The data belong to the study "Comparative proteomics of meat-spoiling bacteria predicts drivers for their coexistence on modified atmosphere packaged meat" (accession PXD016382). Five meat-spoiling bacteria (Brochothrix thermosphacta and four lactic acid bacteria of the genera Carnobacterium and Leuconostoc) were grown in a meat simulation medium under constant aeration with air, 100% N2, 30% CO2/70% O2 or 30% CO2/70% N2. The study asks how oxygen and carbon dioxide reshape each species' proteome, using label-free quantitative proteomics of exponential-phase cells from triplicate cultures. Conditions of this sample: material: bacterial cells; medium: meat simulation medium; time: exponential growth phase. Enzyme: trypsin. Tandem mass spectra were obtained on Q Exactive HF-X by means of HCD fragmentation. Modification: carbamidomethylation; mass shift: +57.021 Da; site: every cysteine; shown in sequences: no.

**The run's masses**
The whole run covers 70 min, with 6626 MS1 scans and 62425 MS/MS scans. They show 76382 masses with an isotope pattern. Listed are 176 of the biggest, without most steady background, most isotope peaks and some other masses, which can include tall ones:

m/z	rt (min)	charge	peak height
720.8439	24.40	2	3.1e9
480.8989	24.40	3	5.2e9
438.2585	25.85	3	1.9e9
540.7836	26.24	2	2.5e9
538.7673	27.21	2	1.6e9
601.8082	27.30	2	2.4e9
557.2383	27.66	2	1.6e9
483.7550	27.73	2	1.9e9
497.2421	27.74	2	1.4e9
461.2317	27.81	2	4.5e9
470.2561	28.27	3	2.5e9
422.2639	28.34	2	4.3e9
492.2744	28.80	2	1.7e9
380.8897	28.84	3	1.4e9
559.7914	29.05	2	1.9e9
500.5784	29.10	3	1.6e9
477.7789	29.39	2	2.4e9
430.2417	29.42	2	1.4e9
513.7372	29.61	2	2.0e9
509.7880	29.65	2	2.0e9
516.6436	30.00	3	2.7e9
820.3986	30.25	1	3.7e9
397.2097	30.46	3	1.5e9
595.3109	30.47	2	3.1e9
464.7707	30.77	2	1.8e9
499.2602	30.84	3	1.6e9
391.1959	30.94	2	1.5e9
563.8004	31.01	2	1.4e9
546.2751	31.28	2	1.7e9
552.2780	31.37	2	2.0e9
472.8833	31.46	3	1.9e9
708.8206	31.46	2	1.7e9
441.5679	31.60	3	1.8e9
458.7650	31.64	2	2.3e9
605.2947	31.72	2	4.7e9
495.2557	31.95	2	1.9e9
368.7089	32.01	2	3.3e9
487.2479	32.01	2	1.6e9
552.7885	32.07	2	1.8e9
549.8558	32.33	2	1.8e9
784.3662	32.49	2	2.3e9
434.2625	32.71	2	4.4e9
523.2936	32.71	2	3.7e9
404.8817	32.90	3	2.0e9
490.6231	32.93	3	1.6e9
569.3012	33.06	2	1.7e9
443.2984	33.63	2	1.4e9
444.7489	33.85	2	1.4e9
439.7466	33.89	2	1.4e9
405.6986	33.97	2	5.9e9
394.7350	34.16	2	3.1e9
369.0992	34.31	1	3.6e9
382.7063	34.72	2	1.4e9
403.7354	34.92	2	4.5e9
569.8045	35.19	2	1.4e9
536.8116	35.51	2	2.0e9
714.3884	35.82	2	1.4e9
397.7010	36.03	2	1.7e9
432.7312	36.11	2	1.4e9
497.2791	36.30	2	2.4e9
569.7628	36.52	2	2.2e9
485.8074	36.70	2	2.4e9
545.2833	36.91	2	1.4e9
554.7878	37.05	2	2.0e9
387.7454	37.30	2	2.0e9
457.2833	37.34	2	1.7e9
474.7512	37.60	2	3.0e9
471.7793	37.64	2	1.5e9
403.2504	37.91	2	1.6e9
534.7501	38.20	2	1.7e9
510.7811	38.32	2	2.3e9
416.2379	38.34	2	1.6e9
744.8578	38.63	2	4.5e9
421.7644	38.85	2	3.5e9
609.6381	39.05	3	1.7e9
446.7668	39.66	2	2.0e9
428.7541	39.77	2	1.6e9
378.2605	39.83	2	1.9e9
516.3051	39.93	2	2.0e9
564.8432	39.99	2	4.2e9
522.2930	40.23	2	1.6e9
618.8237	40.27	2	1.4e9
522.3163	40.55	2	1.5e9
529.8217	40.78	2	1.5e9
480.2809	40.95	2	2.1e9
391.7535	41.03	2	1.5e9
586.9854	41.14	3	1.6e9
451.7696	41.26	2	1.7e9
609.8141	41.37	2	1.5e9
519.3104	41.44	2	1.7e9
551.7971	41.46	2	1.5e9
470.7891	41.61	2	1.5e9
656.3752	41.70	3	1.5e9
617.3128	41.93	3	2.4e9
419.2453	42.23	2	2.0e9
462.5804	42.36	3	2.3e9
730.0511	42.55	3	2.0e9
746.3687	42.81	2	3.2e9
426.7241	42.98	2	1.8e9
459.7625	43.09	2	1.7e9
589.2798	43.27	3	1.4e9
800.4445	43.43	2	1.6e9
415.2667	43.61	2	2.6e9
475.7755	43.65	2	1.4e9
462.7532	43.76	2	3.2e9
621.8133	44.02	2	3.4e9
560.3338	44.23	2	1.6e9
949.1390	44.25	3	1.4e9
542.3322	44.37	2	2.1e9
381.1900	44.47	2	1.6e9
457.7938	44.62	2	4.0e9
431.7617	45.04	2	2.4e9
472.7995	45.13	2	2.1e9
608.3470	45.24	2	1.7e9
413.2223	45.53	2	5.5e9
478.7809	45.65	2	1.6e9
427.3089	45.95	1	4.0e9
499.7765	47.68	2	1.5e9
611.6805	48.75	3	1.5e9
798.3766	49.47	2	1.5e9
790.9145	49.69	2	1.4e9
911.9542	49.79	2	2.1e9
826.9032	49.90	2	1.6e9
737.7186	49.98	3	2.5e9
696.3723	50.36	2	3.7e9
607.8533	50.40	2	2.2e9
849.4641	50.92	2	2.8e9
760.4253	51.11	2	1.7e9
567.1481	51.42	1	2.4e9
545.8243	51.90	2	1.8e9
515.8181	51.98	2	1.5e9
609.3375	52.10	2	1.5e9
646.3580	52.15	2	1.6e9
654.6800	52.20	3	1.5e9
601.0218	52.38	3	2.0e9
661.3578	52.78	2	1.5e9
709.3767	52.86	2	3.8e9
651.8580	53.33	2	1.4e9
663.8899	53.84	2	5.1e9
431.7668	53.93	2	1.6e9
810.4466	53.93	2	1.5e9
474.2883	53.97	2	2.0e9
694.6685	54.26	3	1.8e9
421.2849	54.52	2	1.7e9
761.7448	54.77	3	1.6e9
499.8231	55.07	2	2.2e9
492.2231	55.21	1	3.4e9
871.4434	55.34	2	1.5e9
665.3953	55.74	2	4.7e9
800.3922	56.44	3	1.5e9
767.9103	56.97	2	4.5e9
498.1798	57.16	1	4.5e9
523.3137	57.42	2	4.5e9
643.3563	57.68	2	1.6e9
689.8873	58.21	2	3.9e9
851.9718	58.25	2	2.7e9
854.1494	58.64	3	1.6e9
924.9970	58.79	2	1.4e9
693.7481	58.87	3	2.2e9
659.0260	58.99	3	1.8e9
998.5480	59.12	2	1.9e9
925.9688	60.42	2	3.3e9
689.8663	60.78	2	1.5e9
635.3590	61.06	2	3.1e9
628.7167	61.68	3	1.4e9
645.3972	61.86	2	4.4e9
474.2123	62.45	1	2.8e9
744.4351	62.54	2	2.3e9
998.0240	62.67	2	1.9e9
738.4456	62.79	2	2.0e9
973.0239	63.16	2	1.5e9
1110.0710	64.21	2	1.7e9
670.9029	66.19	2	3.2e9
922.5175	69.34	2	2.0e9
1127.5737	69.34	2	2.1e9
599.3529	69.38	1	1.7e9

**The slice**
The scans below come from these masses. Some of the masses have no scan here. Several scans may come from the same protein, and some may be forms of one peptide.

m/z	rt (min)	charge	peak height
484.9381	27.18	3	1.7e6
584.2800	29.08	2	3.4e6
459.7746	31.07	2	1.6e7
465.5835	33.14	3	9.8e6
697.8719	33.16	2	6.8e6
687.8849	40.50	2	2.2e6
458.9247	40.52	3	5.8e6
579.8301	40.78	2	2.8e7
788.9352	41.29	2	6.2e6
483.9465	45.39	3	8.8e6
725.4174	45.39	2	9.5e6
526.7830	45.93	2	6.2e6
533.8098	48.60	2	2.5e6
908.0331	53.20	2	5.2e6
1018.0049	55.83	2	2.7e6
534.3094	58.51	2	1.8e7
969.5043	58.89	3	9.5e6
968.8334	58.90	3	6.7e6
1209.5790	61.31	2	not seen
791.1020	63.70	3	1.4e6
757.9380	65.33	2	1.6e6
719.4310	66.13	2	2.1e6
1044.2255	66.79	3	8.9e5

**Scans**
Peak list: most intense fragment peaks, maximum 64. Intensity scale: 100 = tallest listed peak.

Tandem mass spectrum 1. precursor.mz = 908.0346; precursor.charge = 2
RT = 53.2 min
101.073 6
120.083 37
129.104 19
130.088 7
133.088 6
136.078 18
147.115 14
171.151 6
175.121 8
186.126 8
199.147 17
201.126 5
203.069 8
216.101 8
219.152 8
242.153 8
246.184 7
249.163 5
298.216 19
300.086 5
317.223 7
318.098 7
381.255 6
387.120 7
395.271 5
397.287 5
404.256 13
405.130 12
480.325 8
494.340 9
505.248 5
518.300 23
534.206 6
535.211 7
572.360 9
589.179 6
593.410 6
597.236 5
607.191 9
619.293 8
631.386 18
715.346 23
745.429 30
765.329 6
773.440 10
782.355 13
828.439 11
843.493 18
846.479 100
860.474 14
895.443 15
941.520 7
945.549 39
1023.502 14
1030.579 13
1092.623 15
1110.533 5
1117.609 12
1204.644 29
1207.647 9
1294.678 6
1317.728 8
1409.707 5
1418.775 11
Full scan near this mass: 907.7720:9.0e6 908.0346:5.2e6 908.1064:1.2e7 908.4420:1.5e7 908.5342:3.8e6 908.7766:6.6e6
Ion assignments: 175.121 y1, 773.440 y7, 860.474 y8, 1030.579 y10, 1117.609 y11, 1204.644 y12, 1317.728 y13, 1418.775 y14, 199.147 b2, 298.216 b3, 397.287 b4, 480.325 b5-H2O, 593.410 b6-H2O, 171.151 a2
Candidates, best first: {"VVVVTISSGLSGTNNLVR": "secure"}
Source protein: DegV family protein (RAK27_07630, A0AAW9K2K2)
Probable co-eluting peptide: GKDGFNYLQSNSDSDFVTNLNSAVK, charge 3, m/z 907.45; its peaks: 147.115 y1, 186.126 b2, 246.184 y2, 317.223 y3, 404.256 y4, 505.248 b5, 518.300 y5, 619.293 b6, 631.386 y6, 745.429 y7, 782.355 b7, 846.479 y8, 895.443 b8, 945.549 y9, 1023.502 b9, 1092.623 y10, 1110.533 b10, 1207.647 y11, 1294.678 y12, 1409.707 y13

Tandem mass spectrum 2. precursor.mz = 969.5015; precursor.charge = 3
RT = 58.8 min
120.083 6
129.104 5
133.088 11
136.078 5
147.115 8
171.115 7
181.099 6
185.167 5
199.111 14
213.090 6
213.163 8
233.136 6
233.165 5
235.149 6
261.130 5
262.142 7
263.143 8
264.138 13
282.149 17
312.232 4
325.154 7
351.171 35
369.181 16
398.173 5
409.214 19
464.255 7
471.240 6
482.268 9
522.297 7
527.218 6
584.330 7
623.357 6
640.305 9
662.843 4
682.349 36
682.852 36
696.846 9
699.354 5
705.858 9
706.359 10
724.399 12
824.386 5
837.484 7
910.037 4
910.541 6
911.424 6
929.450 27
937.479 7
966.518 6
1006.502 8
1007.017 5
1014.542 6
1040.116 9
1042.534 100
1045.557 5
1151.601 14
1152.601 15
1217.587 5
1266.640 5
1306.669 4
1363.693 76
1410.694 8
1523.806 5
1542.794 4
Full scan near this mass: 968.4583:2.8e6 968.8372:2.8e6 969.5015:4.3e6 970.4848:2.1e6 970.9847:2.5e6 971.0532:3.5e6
Ion assignments: 147.115 y1, 262.142 y2, 409.214 y3, 522.297 y4, 623.357 y5, 724.399 y6, 837.484 y7, 966.518 y8, 1151.601 y10, 1266.640 y11, 1363.693 y12, 682.349 y12(2+), 263.143 b2, 471.240 b4, 584.330 b5, 699.354 b6, 929.450 b8, 1042.534 b9, 129.104 y1-H2O, 1410.694 b13-H2O, 705.858 b13-H2O(2+), 1523.806 b14-H2O, 235.149 a2, 1014.542 a9, 171.115 internal PT-CO, 181.099 internal PT-H2O, 199.111 internal PT, 213.090 internal PD, 398.173 internal PDGQ, 527.218 internal PDGQE, 640.305 internal PDGQEI, 120.083 immonium F, 136.078 immonium Y, 682.852 y12(2+)+i, 706.359 b13-H2O(2+)+i, 1152.601 y10+i
Candidates, best first: {"VYAHLDTEIPTTSLPDGQEITTIFDK picked at isotope +2": "secure"}
Source protein: DegV family protein (RAK27_07630, A0AAW9K2K2)

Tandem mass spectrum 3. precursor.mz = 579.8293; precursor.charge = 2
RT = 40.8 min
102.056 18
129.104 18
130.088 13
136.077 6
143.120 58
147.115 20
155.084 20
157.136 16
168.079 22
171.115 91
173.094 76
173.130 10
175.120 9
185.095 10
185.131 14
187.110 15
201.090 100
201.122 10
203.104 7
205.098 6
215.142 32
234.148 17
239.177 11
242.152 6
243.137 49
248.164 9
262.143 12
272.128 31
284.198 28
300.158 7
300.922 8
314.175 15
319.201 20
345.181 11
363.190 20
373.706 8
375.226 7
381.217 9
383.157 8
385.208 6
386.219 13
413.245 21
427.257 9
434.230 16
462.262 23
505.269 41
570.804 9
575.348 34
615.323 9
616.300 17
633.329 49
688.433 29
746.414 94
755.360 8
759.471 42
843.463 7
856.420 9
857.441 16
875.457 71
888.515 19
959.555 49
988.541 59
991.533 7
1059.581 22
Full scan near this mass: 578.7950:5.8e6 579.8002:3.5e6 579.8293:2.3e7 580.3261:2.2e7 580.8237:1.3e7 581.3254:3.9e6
Ion assignments: 147.115 y1, 248.164 y2, 319.201 y3, 434.230 y4, 505.269 y5, 633.329 y6, 746.414 y7, 373.706 y7(2+), 875.457 y8, 988.541 y9, 1059.581 y10, 171.115 b2, 284.198 b3, 413.245 b4, 129.104 y1-H2O, 130.088 y1-NH3, 615.323 y6-H2O, 616.300 y6-NH3, 857.441 y8-H2O, 143.120 a2, 155.084 internal AT-H2O, 157.136 internal AL-CO, 173.094 internal AT, 185.131 internal AL, 215.142 internal LE-CO, 242.152 internal IQ, 243.137 internal LE, 314.175 internal ALE, 102.056 immonium E
Candidates, best first: {"VALEIQADATK": "secure"}
Source protein: VWA domain-containing protein (CNY62_04250, A0A1D2LLL7, Brochothrix thermosphacta)

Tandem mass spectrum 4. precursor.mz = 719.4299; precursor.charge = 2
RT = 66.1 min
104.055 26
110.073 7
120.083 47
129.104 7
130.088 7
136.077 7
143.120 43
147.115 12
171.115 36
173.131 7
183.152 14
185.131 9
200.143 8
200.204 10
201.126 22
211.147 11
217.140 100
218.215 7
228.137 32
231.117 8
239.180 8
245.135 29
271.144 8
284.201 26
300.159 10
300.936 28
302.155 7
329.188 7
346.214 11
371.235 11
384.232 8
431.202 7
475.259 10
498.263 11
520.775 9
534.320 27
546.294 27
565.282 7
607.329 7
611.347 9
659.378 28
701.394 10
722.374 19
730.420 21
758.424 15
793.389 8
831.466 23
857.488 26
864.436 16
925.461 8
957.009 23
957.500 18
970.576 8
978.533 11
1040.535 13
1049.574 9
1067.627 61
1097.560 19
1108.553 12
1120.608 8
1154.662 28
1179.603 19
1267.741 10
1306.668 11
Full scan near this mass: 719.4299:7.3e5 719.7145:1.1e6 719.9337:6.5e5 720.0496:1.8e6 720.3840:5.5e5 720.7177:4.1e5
Ion assignments: 147.115 y1, 498.263 y4, 611.347 y5, 758.424 y6, 857.488 y7, 970.576 y8, 1067.627 y9, 534.320 y9(2+), 1154.662 y10, 1267.741 y11, 171.115 b2, 284.201 b3, 371.235 b4, 129.104 y1-H2O, 130.088 y1-NH3, 143.120 a2, 120.083 immonium F, 136.077 immonium Y
Candidates, best first: {"GILSPIVFLTSYK": "secure"}
Source protein: LytTR family DNA-binding domain-containing protein (RAK27_14825, A0AAW9JZ75)
Probable co-eluting peptide: MLADIAVHDAAAFTALAEQAK, charge 3, m/z 719.72; its peaks: 245.135 b2, 346.214 y3, 431.202 b4, 475.259 y4, 546.294 y5, 659.378 y6, 730.420 y7, 831.466 y8, 978.533 y9, 1049.574 y10, 1120.608 y11, 1179.603 b12

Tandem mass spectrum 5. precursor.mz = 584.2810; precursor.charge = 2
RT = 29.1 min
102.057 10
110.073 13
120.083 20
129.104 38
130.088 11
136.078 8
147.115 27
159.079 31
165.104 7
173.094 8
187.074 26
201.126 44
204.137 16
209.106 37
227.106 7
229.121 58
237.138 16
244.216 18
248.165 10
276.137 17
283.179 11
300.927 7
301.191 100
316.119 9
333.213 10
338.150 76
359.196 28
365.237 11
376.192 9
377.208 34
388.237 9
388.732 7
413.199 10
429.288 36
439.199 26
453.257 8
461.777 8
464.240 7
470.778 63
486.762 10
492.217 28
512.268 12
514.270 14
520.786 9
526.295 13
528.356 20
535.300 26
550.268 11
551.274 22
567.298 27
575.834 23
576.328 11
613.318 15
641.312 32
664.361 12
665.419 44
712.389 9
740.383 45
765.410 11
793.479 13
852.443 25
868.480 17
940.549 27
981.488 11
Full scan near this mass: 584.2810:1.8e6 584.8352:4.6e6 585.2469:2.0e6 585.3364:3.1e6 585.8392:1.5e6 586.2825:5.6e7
Ion assignments: 147.115 y1, 464.240 y4, 551.274 y5, 664.361 y6, 765.410 y7, 852.443 y8, 981.488 y9, 187.074 b2, 316.119 b3, 129.104 y1-H2O, 130.088 y1-NH3, 159.079 a2, 102.057 immonium E
Candidates, best first: {"DAESTLSTSEK": "secure"}
Source protein: NfeD family protein (RAK27_01060, A0AAW9JUU1)

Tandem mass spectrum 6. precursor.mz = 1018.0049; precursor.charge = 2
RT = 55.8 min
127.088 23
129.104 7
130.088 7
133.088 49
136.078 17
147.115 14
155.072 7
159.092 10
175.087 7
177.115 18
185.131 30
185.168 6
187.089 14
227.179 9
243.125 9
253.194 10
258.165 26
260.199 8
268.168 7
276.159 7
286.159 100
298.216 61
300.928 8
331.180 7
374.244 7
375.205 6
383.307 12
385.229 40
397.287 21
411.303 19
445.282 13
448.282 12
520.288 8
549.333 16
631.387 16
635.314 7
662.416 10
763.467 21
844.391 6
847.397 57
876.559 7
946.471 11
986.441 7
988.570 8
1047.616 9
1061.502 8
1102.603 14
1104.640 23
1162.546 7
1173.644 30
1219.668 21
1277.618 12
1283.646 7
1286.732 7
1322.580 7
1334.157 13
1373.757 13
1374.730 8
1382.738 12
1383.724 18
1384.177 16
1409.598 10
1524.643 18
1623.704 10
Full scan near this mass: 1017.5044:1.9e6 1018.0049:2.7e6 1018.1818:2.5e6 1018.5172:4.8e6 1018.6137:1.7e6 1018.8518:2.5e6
Ion assignments: 147.115 y1, 276.159 y2, 520.288 y4, 635.314 y5, 847.397 y7, 946.471 y8, 1061.502 y9, 1162.546 y10, 1322.580 y11, 1409.598 y12, 1524.643 y13, 1623.704 y14, 185.131 b2, 298.216 b3, 411.303 b4, 129.104 y1-H2O, 130.088 y1-NH3, 383.307 a4, 397.287 internal ALLV
Candidates, best first: {"IALLVDSCTDVPDDMIEK picked at isotope +1": "secure"}
Source protein: DegV family protein (RAK27_07630, A0AAW9K2K2)

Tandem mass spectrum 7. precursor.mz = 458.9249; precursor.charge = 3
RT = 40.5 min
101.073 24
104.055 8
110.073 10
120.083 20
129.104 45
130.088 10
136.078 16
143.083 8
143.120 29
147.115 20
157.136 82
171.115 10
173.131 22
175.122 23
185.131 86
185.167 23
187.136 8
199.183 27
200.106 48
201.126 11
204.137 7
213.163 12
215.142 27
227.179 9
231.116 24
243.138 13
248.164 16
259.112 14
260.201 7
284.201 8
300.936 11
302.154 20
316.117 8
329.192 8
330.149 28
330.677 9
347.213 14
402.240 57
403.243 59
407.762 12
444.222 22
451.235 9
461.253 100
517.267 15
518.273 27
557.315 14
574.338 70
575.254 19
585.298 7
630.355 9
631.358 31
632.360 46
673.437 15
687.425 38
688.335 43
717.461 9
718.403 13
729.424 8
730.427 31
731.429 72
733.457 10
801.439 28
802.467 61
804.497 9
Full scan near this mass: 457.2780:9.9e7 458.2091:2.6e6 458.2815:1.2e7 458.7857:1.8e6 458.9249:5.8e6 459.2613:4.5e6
Ion assignments: 175.122 y1, 347.213 y3, 461.253 y4, 574.338 y5, 687.425 y6, 575.254 b5, 688.335 b6, 801.439 b7, 329.192 y3-H2O, 444.222 y4-NH3, 557.315 y5-NH3, 316.117 internal EDA, 104.055 immonium M
Candidates, best first: {"MKEDAILINTAR": "probable"}
Source protein: 2-hydroxyacid dehydrogenase (RAK27_14220, A0AAW9JW46)

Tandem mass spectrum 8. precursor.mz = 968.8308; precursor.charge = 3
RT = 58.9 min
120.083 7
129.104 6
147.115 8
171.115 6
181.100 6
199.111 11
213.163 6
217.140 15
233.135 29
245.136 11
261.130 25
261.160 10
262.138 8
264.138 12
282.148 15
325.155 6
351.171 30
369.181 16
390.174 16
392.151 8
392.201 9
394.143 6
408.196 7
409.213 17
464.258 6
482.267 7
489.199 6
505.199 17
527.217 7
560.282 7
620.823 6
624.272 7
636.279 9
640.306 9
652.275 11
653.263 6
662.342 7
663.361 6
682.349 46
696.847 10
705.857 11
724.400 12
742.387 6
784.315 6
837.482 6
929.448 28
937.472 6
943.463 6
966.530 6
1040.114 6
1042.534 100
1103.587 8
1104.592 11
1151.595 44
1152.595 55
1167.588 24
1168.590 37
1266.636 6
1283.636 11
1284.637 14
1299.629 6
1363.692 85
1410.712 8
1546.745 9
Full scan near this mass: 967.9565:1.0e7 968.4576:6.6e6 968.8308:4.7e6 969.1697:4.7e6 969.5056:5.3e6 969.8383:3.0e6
Ion assignments: 147.115 y1, 409.213 y3, 724.400 y6, 837.482 y7, 966.530 y8, 1266.636 y11, 1363.692 y12, 682.349 y12(2+), 929.448 b8, 1042.534 b9, 620.823 b11(2+), 129.104 y1-H2O, 662.342 b12-H2O(2+), 1410.712 b13-H2O, 705.857 b13-H2O(2+), 171.115 internal PT-CO, 181.100 internal PT-H2O, 199.111 internal PT, 527.217 internal PDGQE, 640.306 internal PDGQEI, 120.083 immonium F
Candidates, best first: {"VYAHLDTEIPTTSLPDGQEITTIFDK": "probable"}
Source protein: DegV family protein (RAK27_07630, A0AAW9K2K2)
Probable co-eluting peptide: M[Oxidation]LEDFMPIYDATVMNK, charge 2, m/z 967.45; its peaks: 261.130 b2, 261.160 y2, 390.174 b3, 392.201 y3, 505.199 b4, 652.275 b5, 663.361 y6, 1151.595 y10

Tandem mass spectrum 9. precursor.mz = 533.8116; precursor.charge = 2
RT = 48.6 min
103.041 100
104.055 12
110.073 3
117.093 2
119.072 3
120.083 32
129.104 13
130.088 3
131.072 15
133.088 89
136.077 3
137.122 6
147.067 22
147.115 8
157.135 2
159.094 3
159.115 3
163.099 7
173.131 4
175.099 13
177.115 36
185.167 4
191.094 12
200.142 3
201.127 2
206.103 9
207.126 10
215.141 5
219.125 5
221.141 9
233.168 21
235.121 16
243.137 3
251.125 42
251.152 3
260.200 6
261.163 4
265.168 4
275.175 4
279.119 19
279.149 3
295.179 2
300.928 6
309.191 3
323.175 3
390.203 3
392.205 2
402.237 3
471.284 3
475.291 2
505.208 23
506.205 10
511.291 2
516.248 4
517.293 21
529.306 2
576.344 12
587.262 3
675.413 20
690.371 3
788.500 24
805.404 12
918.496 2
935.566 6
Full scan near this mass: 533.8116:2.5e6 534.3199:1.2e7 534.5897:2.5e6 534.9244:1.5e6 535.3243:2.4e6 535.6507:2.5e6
Ion assignments: 147.115 y1, 260.200 y2, 475.291 y4, 576.344 y5, 675.413 y6, 788.500 y7, 935.566 y8, 279.119 b2, 392.205 b3, 129.104 y1-H2O, 130.088 y1-NH3, 251.125 a2, 104.055 immonium M, 120.083 immonium F
Candidates, best first: {"MFIVTNTIK": "secure"}
Source protein: Antibiotic biosynthesis monooxygenase (RAK27_12925, A0AAW9JS12)

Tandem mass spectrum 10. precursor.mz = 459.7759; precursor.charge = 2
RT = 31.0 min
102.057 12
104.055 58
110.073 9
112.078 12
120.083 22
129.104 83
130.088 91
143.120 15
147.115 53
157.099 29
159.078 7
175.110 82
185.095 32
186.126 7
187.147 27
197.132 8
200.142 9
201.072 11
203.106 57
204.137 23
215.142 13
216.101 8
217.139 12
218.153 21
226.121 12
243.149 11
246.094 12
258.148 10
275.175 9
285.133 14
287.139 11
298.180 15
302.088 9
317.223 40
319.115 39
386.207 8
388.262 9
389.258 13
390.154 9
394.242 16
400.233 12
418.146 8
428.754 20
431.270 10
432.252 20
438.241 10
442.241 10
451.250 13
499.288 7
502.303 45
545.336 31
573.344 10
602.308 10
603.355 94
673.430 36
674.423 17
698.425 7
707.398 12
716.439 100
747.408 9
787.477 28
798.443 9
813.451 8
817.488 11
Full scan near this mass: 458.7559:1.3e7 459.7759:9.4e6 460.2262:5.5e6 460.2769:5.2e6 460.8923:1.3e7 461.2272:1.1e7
Ion assignments: 147.115 y1, 218.153 y2, 317.223 y3, 431.270 y4, 502.303 y5, 603.355 y6, 716.439 y7, 817.488 y8, 203.106 b2, 129.104 y1-H2O, 130.088 y1-NH3, 200.142 y2-H2O, 698.425 y7-H2O, 185.095 b2-H2O, 298.180 b3-H2O, 175.110 a2, 187.147 internal TL-CO, 197.132 internal TL-H2O, 215.142 internal TL, 287.139 internal TAN, 386.207 internal TANV
Candidates, best first: {"TTLTANVAK": "probable"}
Source protein: DegV family protein (RAK27_07630, A0AAW9K2K2)
Probable co-eluting peptide: MNKIDLGK, charge 2, m/z 459.76; its peaks: 204.137 y2, 246.094 b2, 432.252 y4, 545.336 y5, 602.308 b5, 673.430 y6, 787.477 y7

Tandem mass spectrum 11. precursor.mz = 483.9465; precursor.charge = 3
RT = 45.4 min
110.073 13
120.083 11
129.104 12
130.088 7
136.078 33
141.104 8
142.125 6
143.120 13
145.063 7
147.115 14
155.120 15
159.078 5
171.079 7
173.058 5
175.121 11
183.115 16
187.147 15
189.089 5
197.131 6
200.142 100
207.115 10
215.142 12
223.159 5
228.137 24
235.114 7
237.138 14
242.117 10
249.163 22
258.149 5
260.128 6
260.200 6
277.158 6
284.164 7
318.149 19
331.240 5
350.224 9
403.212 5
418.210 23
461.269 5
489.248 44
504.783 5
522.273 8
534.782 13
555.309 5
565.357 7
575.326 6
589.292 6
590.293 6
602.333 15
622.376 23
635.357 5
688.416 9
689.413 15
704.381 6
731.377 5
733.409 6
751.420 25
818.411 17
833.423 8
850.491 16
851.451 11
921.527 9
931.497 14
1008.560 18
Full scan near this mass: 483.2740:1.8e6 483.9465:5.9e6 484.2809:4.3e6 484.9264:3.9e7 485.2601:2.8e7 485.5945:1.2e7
Ion assignments: 147.115 y1, 260.200 y2, 331.240 y3, 565.357 y5, 622.376 y6, 751.420 y7, 850.491 y8, 921.527 y9, 461.269 y9(2+), 1008.560 y10, 504.783 y10(2+), 555.309 y11(2+), 228.137 b2, 129.104 y1-H2O, 130.088 y1-NH3, 733.409 y7-H2O, 200.142 a2, 242.117 internal TSA-H2O, 258.149 internal SAV, 260.128 internal TSA, 110.073 immonium H
Candidates, best first: {"NILTSAVEGPHALK": "secure"}
Source protein: VWA domain-containing protein (CNY62_04250, A0A1D2LLL7, Brochothrix thermosphacta)

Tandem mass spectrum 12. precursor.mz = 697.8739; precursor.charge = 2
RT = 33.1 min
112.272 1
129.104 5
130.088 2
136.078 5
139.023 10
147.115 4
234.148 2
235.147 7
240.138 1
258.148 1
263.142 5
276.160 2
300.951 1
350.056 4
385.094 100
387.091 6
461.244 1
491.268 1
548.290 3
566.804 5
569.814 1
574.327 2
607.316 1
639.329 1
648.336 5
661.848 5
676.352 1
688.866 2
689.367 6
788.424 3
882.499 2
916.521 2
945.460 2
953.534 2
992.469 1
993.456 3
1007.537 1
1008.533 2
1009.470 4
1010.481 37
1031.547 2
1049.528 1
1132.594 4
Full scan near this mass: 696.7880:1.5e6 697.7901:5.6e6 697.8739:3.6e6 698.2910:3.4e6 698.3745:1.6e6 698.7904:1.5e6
Ion assignments: 147.115 y1, 276.160 y2, 461.244 y4, 574.327 y5, 788.424 y7, 916.521 y8, 1031.547 y9, 1132.594 y10, 566.804 y10(2+), 648.336 y11(2+), 263.142 b2, 607.316 b5, 129.104 y1-H2O, 130.088 y1-NH3, 258.148 y2-H2O, 639.329 y11-H2O(2+), 235.147 a2, 688.866 precursor-H2O(2+), 136.078 immonium Y
Candidates, best first: {"VYTDKVDINAEK": "secure"}
Source protein: DegV family protein (RAK27_07630, A0AAW9K2K2)

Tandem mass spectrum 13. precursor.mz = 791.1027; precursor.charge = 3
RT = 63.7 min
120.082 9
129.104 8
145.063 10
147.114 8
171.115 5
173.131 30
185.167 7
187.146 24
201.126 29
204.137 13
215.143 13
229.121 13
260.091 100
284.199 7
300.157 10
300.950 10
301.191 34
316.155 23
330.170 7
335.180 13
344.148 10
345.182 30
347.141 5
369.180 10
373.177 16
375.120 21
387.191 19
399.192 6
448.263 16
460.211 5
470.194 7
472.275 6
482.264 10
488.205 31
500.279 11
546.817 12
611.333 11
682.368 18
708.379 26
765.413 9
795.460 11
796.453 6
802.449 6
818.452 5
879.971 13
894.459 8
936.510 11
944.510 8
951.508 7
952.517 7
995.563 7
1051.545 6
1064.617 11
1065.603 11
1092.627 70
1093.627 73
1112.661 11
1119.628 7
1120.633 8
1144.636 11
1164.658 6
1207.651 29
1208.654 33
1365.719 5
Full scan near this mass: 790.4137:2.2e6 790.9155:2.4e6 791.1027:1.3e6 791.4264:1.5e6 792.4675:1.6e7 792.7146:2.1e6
Ion assignments: 147.114 y1, 204.137 y2, 301.191 y3, 448.263 y4, 611.333 y5, 708.379 y6, 944.510 y8, 1144.636 y10, 879.971 y16(2+), 936.510 y17(2+), 201.126 b2, 316.155 b3, 387.191 b4, 500.279 b5, 129.104 y1-H2O, 369.180 b4-H2O, 482.264 b5-H2O, 173.131 a2, 300.157 internal LDA, 120.082 immonium F
Candidates, best first: {"SLDALLAESDIVSIHVPYFPGK": "secure"}
Source protein: 2-hydroxyacid dehydrogenase (RAK27_14220, A0AAW9JW46)
Probable co-eluting peptide: SGDIDPSLIAYLMGK, charge 2, m/z 790.42; its peaks: 145.063 b2, 260.091 b3, 335.180 y3, 373.177 b4, 488.205 b5, 682.368 y6, 1092.627 y10, 1207.651 y11

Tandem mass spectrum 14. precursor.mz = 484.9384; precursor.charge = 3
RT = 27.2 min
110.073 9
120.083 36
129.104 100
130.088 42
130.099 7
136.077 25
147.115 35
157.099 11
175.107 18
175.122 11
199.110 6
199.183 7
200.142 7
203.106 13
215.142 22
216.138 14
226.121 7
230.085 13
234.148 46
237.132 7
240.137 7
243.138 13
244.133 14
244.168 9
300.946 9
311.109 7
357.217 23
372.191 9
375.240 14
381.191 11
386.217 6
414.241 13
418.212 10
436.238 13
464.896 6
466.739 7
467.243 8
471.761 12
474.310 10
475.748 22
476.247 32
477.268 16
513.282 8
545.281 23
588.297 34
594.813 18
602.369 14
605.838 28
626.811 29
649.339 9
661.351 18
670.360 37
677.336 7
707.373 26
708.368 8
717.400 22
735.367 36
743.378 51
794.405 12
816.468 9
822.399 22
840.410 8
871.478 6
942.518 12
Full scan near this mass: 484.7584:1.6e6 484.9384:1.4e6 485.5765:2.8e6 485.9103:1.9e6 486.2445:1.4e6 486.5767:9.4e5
Ion assignments: 175.122 y1, 375.240 y3, 474.310 y4, 602.369 y5, 717.400 y6, 816.468 y7, 477.268 y8(2+), 605.838 y10(2+), 670.360 y11(2+), 243.138 b2, 661.351 y11-H2O(2+), 215.142 a2, 110.073 immonium H
Candidates, best first: {"IEKEHVDQVVTR": "secure"}
Source protein: Antibiotic biosynthesis monooxygenase (RAK27_12925, A0AAW9JS12)
Probable co-eluting peptide: RYPNGFSK, charge 2, m/z 484.76; its peaks: 147.115 y1, 234.148 y2, 588.297 b5, 649.339 y6, 735.367 b6, 822.399 b7

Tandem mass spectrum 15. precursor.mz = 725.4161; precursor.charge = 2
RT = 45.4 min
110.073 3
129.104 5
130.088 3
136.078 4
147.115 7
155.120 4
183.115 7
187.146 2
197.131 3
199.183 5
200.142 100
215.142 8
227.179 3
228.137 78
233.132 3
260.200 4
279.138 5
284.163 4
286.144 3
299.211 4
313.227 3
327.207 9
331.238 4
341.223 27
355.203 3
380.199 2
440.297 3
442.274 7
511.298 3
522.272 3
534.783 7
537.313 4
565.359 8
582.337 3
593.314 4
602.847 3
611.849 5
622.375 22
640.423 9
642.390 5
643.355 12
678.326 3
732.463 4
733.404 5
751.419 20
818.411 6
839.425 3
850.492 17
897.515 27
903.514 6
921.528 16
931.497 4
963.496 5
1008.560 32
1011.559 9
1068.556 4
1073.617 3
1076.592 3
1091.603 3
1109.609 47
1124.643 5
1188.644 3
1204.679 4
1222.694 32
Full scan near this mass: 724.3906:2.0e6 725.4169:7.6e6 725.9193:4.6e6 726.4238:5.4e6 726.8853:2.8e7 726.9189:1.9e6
Same neutral mass as scan 11, at another charge and at about the same time. The peaks in common include that scan's y2, y3, y5, y6, y7, y8, y9 and y10.
Ion assignments: 147.115 y1, 260.200 y2, 331.238 y3, 565.359 y5, 622.375 y6, 751.419 y7, 850.492 y8, 921.528 y9, 1008.560 y10, 1109.609 y11, 1222.694 y12, 611.849 y12(2+), 228.137 b2, 341.223 b3, 442.274 b4, 129.104 y1-H2O, 130.088 y1-NH3, 733.404 y7-H2O, 903.514 y9-H2O, 1091.603 y11-H2O, 1204.679 y12-H2O, 602.847 y12-H2O(2+), 511.298 b5-H2O, 582.337 b6-H2O, 643.355 b13-H2O(2+), 200.142 a2, 313.227 a3, 187.146 internal LT-CO, 197.131 internal LT-H2O, 199.183 internal IL-CO, 215.142 internal LT, 227.179 internal IL, 286.144 internal VEG, 110.073 immonium H
Candidates, best first: {"NILTSAVEGPHALK": "secure"}
Source protein: VWA domain-containing protein (CNY62_04250, A0A1D2LLL7, Brochothrix thermosphacta)
Probable co-eluting peptide: AGVVLNPGTPVEAVK, charge 2, m/z 725.93; its peaks: 327.207 b4, 642.390 y6, 897.515 y9, 1011.559 y10, 1124.643 y11

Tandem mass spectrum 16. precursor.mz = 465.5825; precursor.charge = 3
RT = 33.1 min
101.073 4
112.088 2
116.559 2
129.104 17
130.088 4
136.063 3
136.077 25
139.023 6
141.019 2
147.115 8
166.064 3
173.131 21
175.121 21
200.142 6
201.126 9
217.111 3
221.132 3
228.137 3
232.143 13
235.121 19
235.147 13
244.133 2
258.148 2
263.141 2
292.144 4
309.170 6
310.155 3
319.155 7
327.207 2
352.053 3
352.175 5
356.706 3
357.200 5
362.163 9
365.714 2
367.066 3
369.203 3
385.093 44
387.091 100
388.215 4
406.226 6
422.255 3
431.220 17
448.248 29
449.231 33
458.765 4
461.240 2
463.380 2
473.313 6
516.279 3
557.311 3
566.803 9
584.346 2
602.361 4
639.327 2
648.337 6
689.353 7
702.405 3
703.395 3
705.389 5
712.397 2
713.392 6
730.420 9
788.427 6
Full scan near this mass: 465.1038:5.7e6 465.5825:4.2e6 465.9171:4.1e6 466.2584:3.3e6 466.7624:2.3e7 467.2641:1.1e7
The same neutral mass as scan 12, in a different charge state and at about the same time. The peaks in common include that scan's b2, y1, y4, y7, y10(2+) and y11(2+).
Ion assignments: 147.115 y1, 461.240 y4, 689.353 y6, 788.427 y7, 458.765 y8(2+), 516.279 y9(2+), 566.803 y10(2+), 648.337 y11(2+), 263.141 b2, 129.104 y1-H2O, 130.088 y1-NH3, 258.148 y2-H2O, 639.327 y11-H2O(2+), 235.147 a2, 136.077 immonium Y
Candidates, best first: {"VYTDKVDINAEK": "secure"}
Source protein: DegV family protein (RAK27_07630, A0AAW9K2K2)

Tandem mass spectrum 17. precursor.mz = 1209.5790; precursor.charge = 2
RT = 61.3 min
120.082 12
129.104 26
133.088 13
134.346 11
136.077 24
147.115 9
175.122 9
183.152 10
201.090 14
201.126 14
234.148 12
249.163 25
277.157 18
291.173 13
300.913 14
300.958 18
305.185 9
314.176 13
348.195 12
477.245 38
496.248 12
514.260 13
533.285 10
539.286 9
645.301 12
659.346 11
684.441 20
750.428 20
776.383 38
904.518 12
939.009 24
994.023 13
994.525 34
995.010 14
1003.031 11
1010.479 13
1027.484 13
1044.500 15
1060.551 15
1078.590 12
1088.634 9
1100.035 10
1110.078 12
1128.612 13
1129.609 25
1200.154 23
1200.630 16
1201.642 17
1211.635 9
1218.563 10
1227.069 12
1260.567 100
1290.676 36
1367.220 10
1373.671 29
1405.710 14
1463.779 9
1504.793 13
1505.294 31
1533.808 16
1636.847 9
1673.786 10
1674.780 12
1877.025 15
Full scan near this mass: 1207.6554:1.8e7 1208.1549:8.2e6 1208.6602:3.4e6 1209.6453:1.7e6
Ion assignments: none
Candidates, best first: no peptide assigned

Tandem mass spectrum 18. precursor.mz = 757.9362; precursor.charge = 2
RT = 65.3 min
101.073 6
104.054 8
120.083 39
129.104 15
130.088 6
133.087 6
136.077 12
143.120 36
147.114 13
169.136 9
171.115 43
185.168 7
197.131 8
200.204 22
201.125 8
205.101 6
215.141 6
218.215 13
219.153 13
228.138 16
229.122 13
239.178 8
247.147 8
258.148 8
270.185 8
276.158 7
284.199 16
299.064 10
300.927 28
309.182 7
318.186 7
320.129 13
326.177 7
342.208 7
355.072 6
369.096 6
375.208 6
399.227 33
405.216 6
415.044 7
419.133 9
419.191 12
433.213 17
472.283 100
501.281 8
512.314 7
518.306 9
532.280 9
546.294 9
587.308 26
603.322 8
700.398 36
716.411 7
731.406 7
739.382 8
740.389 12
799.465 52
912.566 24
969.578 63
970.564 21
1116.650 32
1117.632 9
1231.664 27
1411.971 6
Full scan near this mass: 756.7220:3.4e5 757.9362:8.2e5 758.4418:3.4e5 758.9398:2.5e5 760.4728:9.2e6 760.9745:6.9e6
Ion assignments: 147.114 y1, 276.158 y2, 472.283 y4, 587.308 y5, 700.398 y6, 799.465 y7, 912.566 y8, 969.578 y9, 1116.650 y10, 1231.664 y11, 171.115 b2, 284.199 b3, 399.227 b4, 546.294 b5, 603.322 b6, 716.411 b7, 129.104 y1-H2O, 130.088 y1-NH3, 258.148 y2-H2O, 143.120 a2, 518.306 a5, 169.136 internal PV-CO, 197.131 internal PV, 201.125 internal LD-CO, 205.101 internal FG, 229.122 internal LD, 270.185 internal GLV, 318.186 internal FGL, 320.129 internal DFG, 326.177 internal IDP, 342.208 internal LLD, 433.213 internal LDFG, 120.083 immonium F
Candidates, best first: {"GLLDFGLVIDPVEK": "secure"}
Source protein: LysR family transcriptional regulator (RAK27_00590, A0AAW9JNH7)

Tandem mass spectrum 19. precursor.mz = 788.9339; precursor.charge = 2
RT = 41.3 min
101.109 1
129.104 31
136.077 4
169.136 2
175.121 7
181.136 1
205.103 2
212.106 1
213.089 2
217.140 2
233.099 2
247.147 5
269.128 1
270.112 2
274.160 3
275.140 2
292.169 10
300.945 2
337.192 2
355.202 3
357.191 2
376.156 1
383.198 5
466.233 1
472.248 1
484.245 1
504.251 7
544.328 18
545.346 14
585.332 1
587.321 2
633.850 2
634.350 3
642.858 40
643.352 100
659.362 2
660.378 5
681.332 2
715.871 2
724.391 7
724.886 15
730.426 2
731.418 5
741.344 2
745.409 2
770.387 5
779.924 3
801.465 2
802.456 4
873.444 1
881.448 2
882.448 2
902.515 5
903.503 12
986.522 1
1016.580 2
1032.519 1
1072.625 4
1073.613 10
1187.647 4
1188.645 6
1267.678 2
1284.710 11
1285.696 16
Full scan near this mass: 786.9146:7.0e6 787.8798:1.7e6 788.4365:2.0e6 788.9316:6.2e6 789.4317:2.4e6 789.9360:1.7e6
Ion assignments: none
Candidates, best first: not identified

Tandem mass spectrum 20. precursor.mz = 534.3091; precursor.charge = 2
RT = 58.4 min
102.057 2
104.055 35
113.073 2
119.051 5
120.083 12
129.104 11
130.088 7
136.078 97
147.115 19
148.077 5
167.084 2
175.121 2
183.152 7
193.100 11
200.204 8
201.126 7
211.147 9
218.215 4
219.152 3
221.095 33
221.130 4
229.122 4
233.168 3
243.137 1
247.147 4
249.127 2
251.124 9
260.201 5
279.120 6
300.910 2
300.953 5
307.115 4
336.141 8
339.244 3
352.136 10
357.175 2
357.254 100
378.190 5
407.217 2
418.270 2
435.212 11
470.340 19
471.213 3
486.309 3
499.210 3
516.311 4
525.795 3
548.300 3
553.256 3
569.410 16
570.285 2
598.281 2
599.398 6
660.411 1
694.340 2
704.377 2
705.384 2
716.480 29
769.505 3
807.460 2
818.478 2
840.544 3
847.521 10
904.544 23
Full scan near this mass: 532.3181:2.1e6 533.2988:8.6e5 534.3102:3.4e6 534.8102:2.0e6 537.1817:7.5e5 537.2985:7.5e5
Ion assignments: 147.115 y1, 260.201 y2, 357.254 y3, 470.340 y4, 569.410 y5, 716.480 y6, 847.521 y7, 904.544 y8, 221.095 b2, 352.136 b3, 499.210 b4, 598.281 b5, 129.104 y1-H2O, 130.088 y1-NH3, 339.244 y3-H2O, 193.100 a2, 471.213 a4, 570.285 a5, 525.795 precursor-NH3(2+), 183.152 internal IP-CO, 211.147 internal IP, 219.152 internal FV-CO, 247.147 internal FV, 251.124 internal MF-CO, 279.120 internal MF, 336.141 internal GMF, 378.190 internal MFV, 435.212 internal GMFV, 104.055 immonium M, 120.083 immonium F, 136.078 immonium Y
Candidates, best first: {"YGMFVIPLK": "secure"}
Source protein: DegV family protein (RAK27_07630, A0AAW9K2K2)
Probable co-eluting peptide: DLAGILTIPR, charge 2, m/z 534.83; its peaks: 175.121 y1, 229.122 b2, 486.309 y4, 599.398 y5, 769.505 y7, 840.544 y8

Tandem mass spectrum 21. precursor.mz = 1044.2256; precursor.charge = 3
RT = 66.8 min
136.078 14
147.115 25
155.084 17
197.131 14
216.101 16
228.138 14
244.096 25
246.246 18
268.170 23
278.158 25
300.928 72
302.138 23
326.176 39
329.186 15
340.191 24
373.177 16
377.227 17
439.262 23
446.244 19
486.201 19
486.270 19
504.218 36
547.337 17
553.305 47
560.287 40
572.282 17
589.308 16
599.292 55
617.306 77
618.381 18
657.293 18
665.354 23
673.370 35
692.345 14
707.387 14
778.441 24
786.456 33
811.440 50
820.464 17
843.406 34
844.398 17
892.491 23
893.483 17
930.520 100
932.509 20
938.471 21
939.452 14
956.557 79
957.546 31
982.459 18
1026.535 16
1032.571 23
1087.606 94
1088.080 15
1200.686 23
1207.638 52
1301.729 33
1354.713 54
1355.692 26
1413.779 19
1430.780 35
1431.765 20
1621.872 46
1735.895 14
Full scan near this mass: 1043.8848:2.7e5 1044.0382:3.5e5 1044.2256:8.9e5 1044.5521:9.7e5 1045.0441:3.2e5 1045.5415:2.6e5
Ion assignments: none
Candidates, best first: not identified

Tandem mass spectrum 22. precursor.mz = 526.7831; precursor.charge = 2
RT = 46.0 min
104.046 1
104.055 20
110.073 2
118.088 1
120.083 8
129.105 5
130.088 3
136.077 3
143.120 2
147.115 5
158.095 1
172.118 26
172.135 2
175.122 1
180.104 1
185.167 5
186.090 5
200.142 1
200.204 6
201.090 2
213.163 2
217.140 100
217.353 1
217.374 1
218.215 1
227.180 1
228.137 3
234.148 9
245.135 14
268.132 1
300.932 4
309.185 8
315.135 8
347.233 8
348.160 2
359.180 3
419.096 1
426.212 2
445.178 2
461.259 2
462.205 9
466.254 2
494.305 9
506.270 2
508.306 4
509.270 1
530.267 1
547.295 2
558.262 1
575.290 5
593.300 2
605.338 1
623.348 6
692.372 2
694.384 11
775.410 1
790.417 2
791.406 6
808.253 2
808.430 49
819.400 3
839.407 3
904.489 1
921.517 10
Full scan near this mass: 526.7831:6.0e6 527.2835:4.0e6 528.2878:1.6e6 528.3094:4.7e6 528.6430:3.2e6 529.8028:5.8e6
Ion assignments: 147.115 y1, 234.148 y2, 347.233 y3, 494.305 y4, 623.348 y5, 694.384 y6, 808.430 y7, 921.517 y8, 461.259 y8(2+), 245.135 b2, 359.180 b3, 129.105 y1-H2O, 130.088 y1-NH3, 605.338 y5-H2O, 790.417 y7-H2O, 791.406 y7-NH3, 904.489 y8-NH3, 217.140 a2, 158.095 internal NA-CO, 186.090 internal NA, 200.142 internal IN-CO, 201.090 internal AE, 228.137 internal IN, 315.135 internal NAE, 348.160 internal AEF, 462.205 internal NAEF, 104.055 immonium M, 120.083 immonium F
Candidates, best first: {"MINAEFLSK": "secure"}
Source protein: 2-hydroxyacid dehydrogenase (RAK27_14220, A0AAW9JW46)

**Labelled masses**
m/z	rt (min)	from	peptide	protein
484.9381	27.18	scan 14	IEKEHVDQVVTR	Antibiotic biosynthesis monooxygenase (A0AAW9JS12)
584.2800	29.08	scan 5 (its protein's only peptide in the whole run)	DAESTLSTSEK	NfeD family protein (A0AAW9JUU1) (rests on one peptide)
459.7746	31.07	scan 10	TTLTANVAK	DegV family protein (A0AAW9K2K2)
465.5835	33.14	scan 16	VYTDKVDINAEK	DegV family protein (A0AAW9K2K2)
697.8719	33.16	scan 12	VYTDKVDINAEK	DegV family protein (A0AAW9K2K2)
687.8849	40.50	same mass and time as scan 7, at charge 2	MKEDAILINTAR	2-hydroxyacid dehydrogenase (A0AAW9JW46)
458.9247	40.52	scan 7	MKEDAILINTAR	2-hydroxyacid dehydrogenase (A0AAW9JW46)
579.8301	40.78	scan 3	VALEIQADATK	VWA domain-containing protein (A0A1D2LLL7)
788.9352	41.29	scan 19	unassigned	-
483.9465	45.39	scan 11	NILTSAVEGPHALK	VWA domain-containing protein (A0A1D2LLL7)
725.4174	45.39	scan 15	NILTSAVEGPHALK	VWA domain-containing protein (A0A1D2LLL7)
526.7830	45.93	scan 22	MINAEFLSK	2-hydroxyacid dehydrogenase (A0AAW9JW46)
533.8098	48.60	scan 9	MFIVTNTIK	Antibiotic biosynthesis monooxygenase (A0AAW9JS12)
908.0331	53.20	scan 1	VVVVTISSGLSGTNNLVR	DegV family protein (A0AAW9K2K2)
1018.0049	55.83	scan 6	IALLVDSCTDVPDDMIEK picked at isotope +1	DegV family protein (A0AAW9K2K2)
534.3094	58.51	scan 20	YGMFVIPLK	DegV family protein (A0AAW9K2K2)
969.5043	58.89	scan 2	VYAHLDTEIPTTSLPDGQEITTIFDK picked at isotope +2	DegV family protein (A0AAW9K2K2)
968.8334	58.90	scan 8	VYAHLDTEIPTTSLPDGQEITTIFDK	DegV family protein (A0AAW9K2K2)
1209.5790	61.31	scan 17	unassigned	-
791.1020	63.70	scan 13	SLDALLAESDIVSIHVPYFPGK	2-hydroxyacid dehydrogenase (A0AAW9JW46)
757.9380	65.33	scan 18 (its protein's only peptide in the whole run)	GLLDFGLVIDPVEK	LysR family transcriptional regulator (A0AAW9JNH7) (rests on one peptide)
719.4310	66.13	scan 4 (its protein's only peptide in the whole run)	GILSPIVFLTSYK	LytTR family DNA-binding domain-containing protein (A0AAW9JZ75) (rests on one peptide)
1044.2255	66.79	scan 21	unassigned	-

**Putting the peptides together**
- Scans 1, 2, 6, 8, 10, 12, 16 and 20: 6 peptides of DegV family protein (RAK27_07630, A0AAW9K2K2). These scans cover residues 6-32, 39-76, 85-102 and 147-155 of its 285 residues.
- Scans 3, 11 and 15: 2 peptides of VWA domain-containing protein (CNY62_04250, A0A1D2LLL7, Brochothrix thermosphacta). These scans cover residues 129-139 and 151-164 of its 1219 residues.
- Scans 7, 13 and 22: 3 peptides of 2-hydroxyacid dehydrogenase (RAK27_14220, A0AAW9JW46). These scans cover residues 190-211 and 215-235 of its 337 residues.
- Scans 9 and 14: 2 peptides of Antibiotic biosynthesis monooxygenase (RAK27_12925, A0AAW9JS12). These scans cover residues 1-21 of its 116 residues.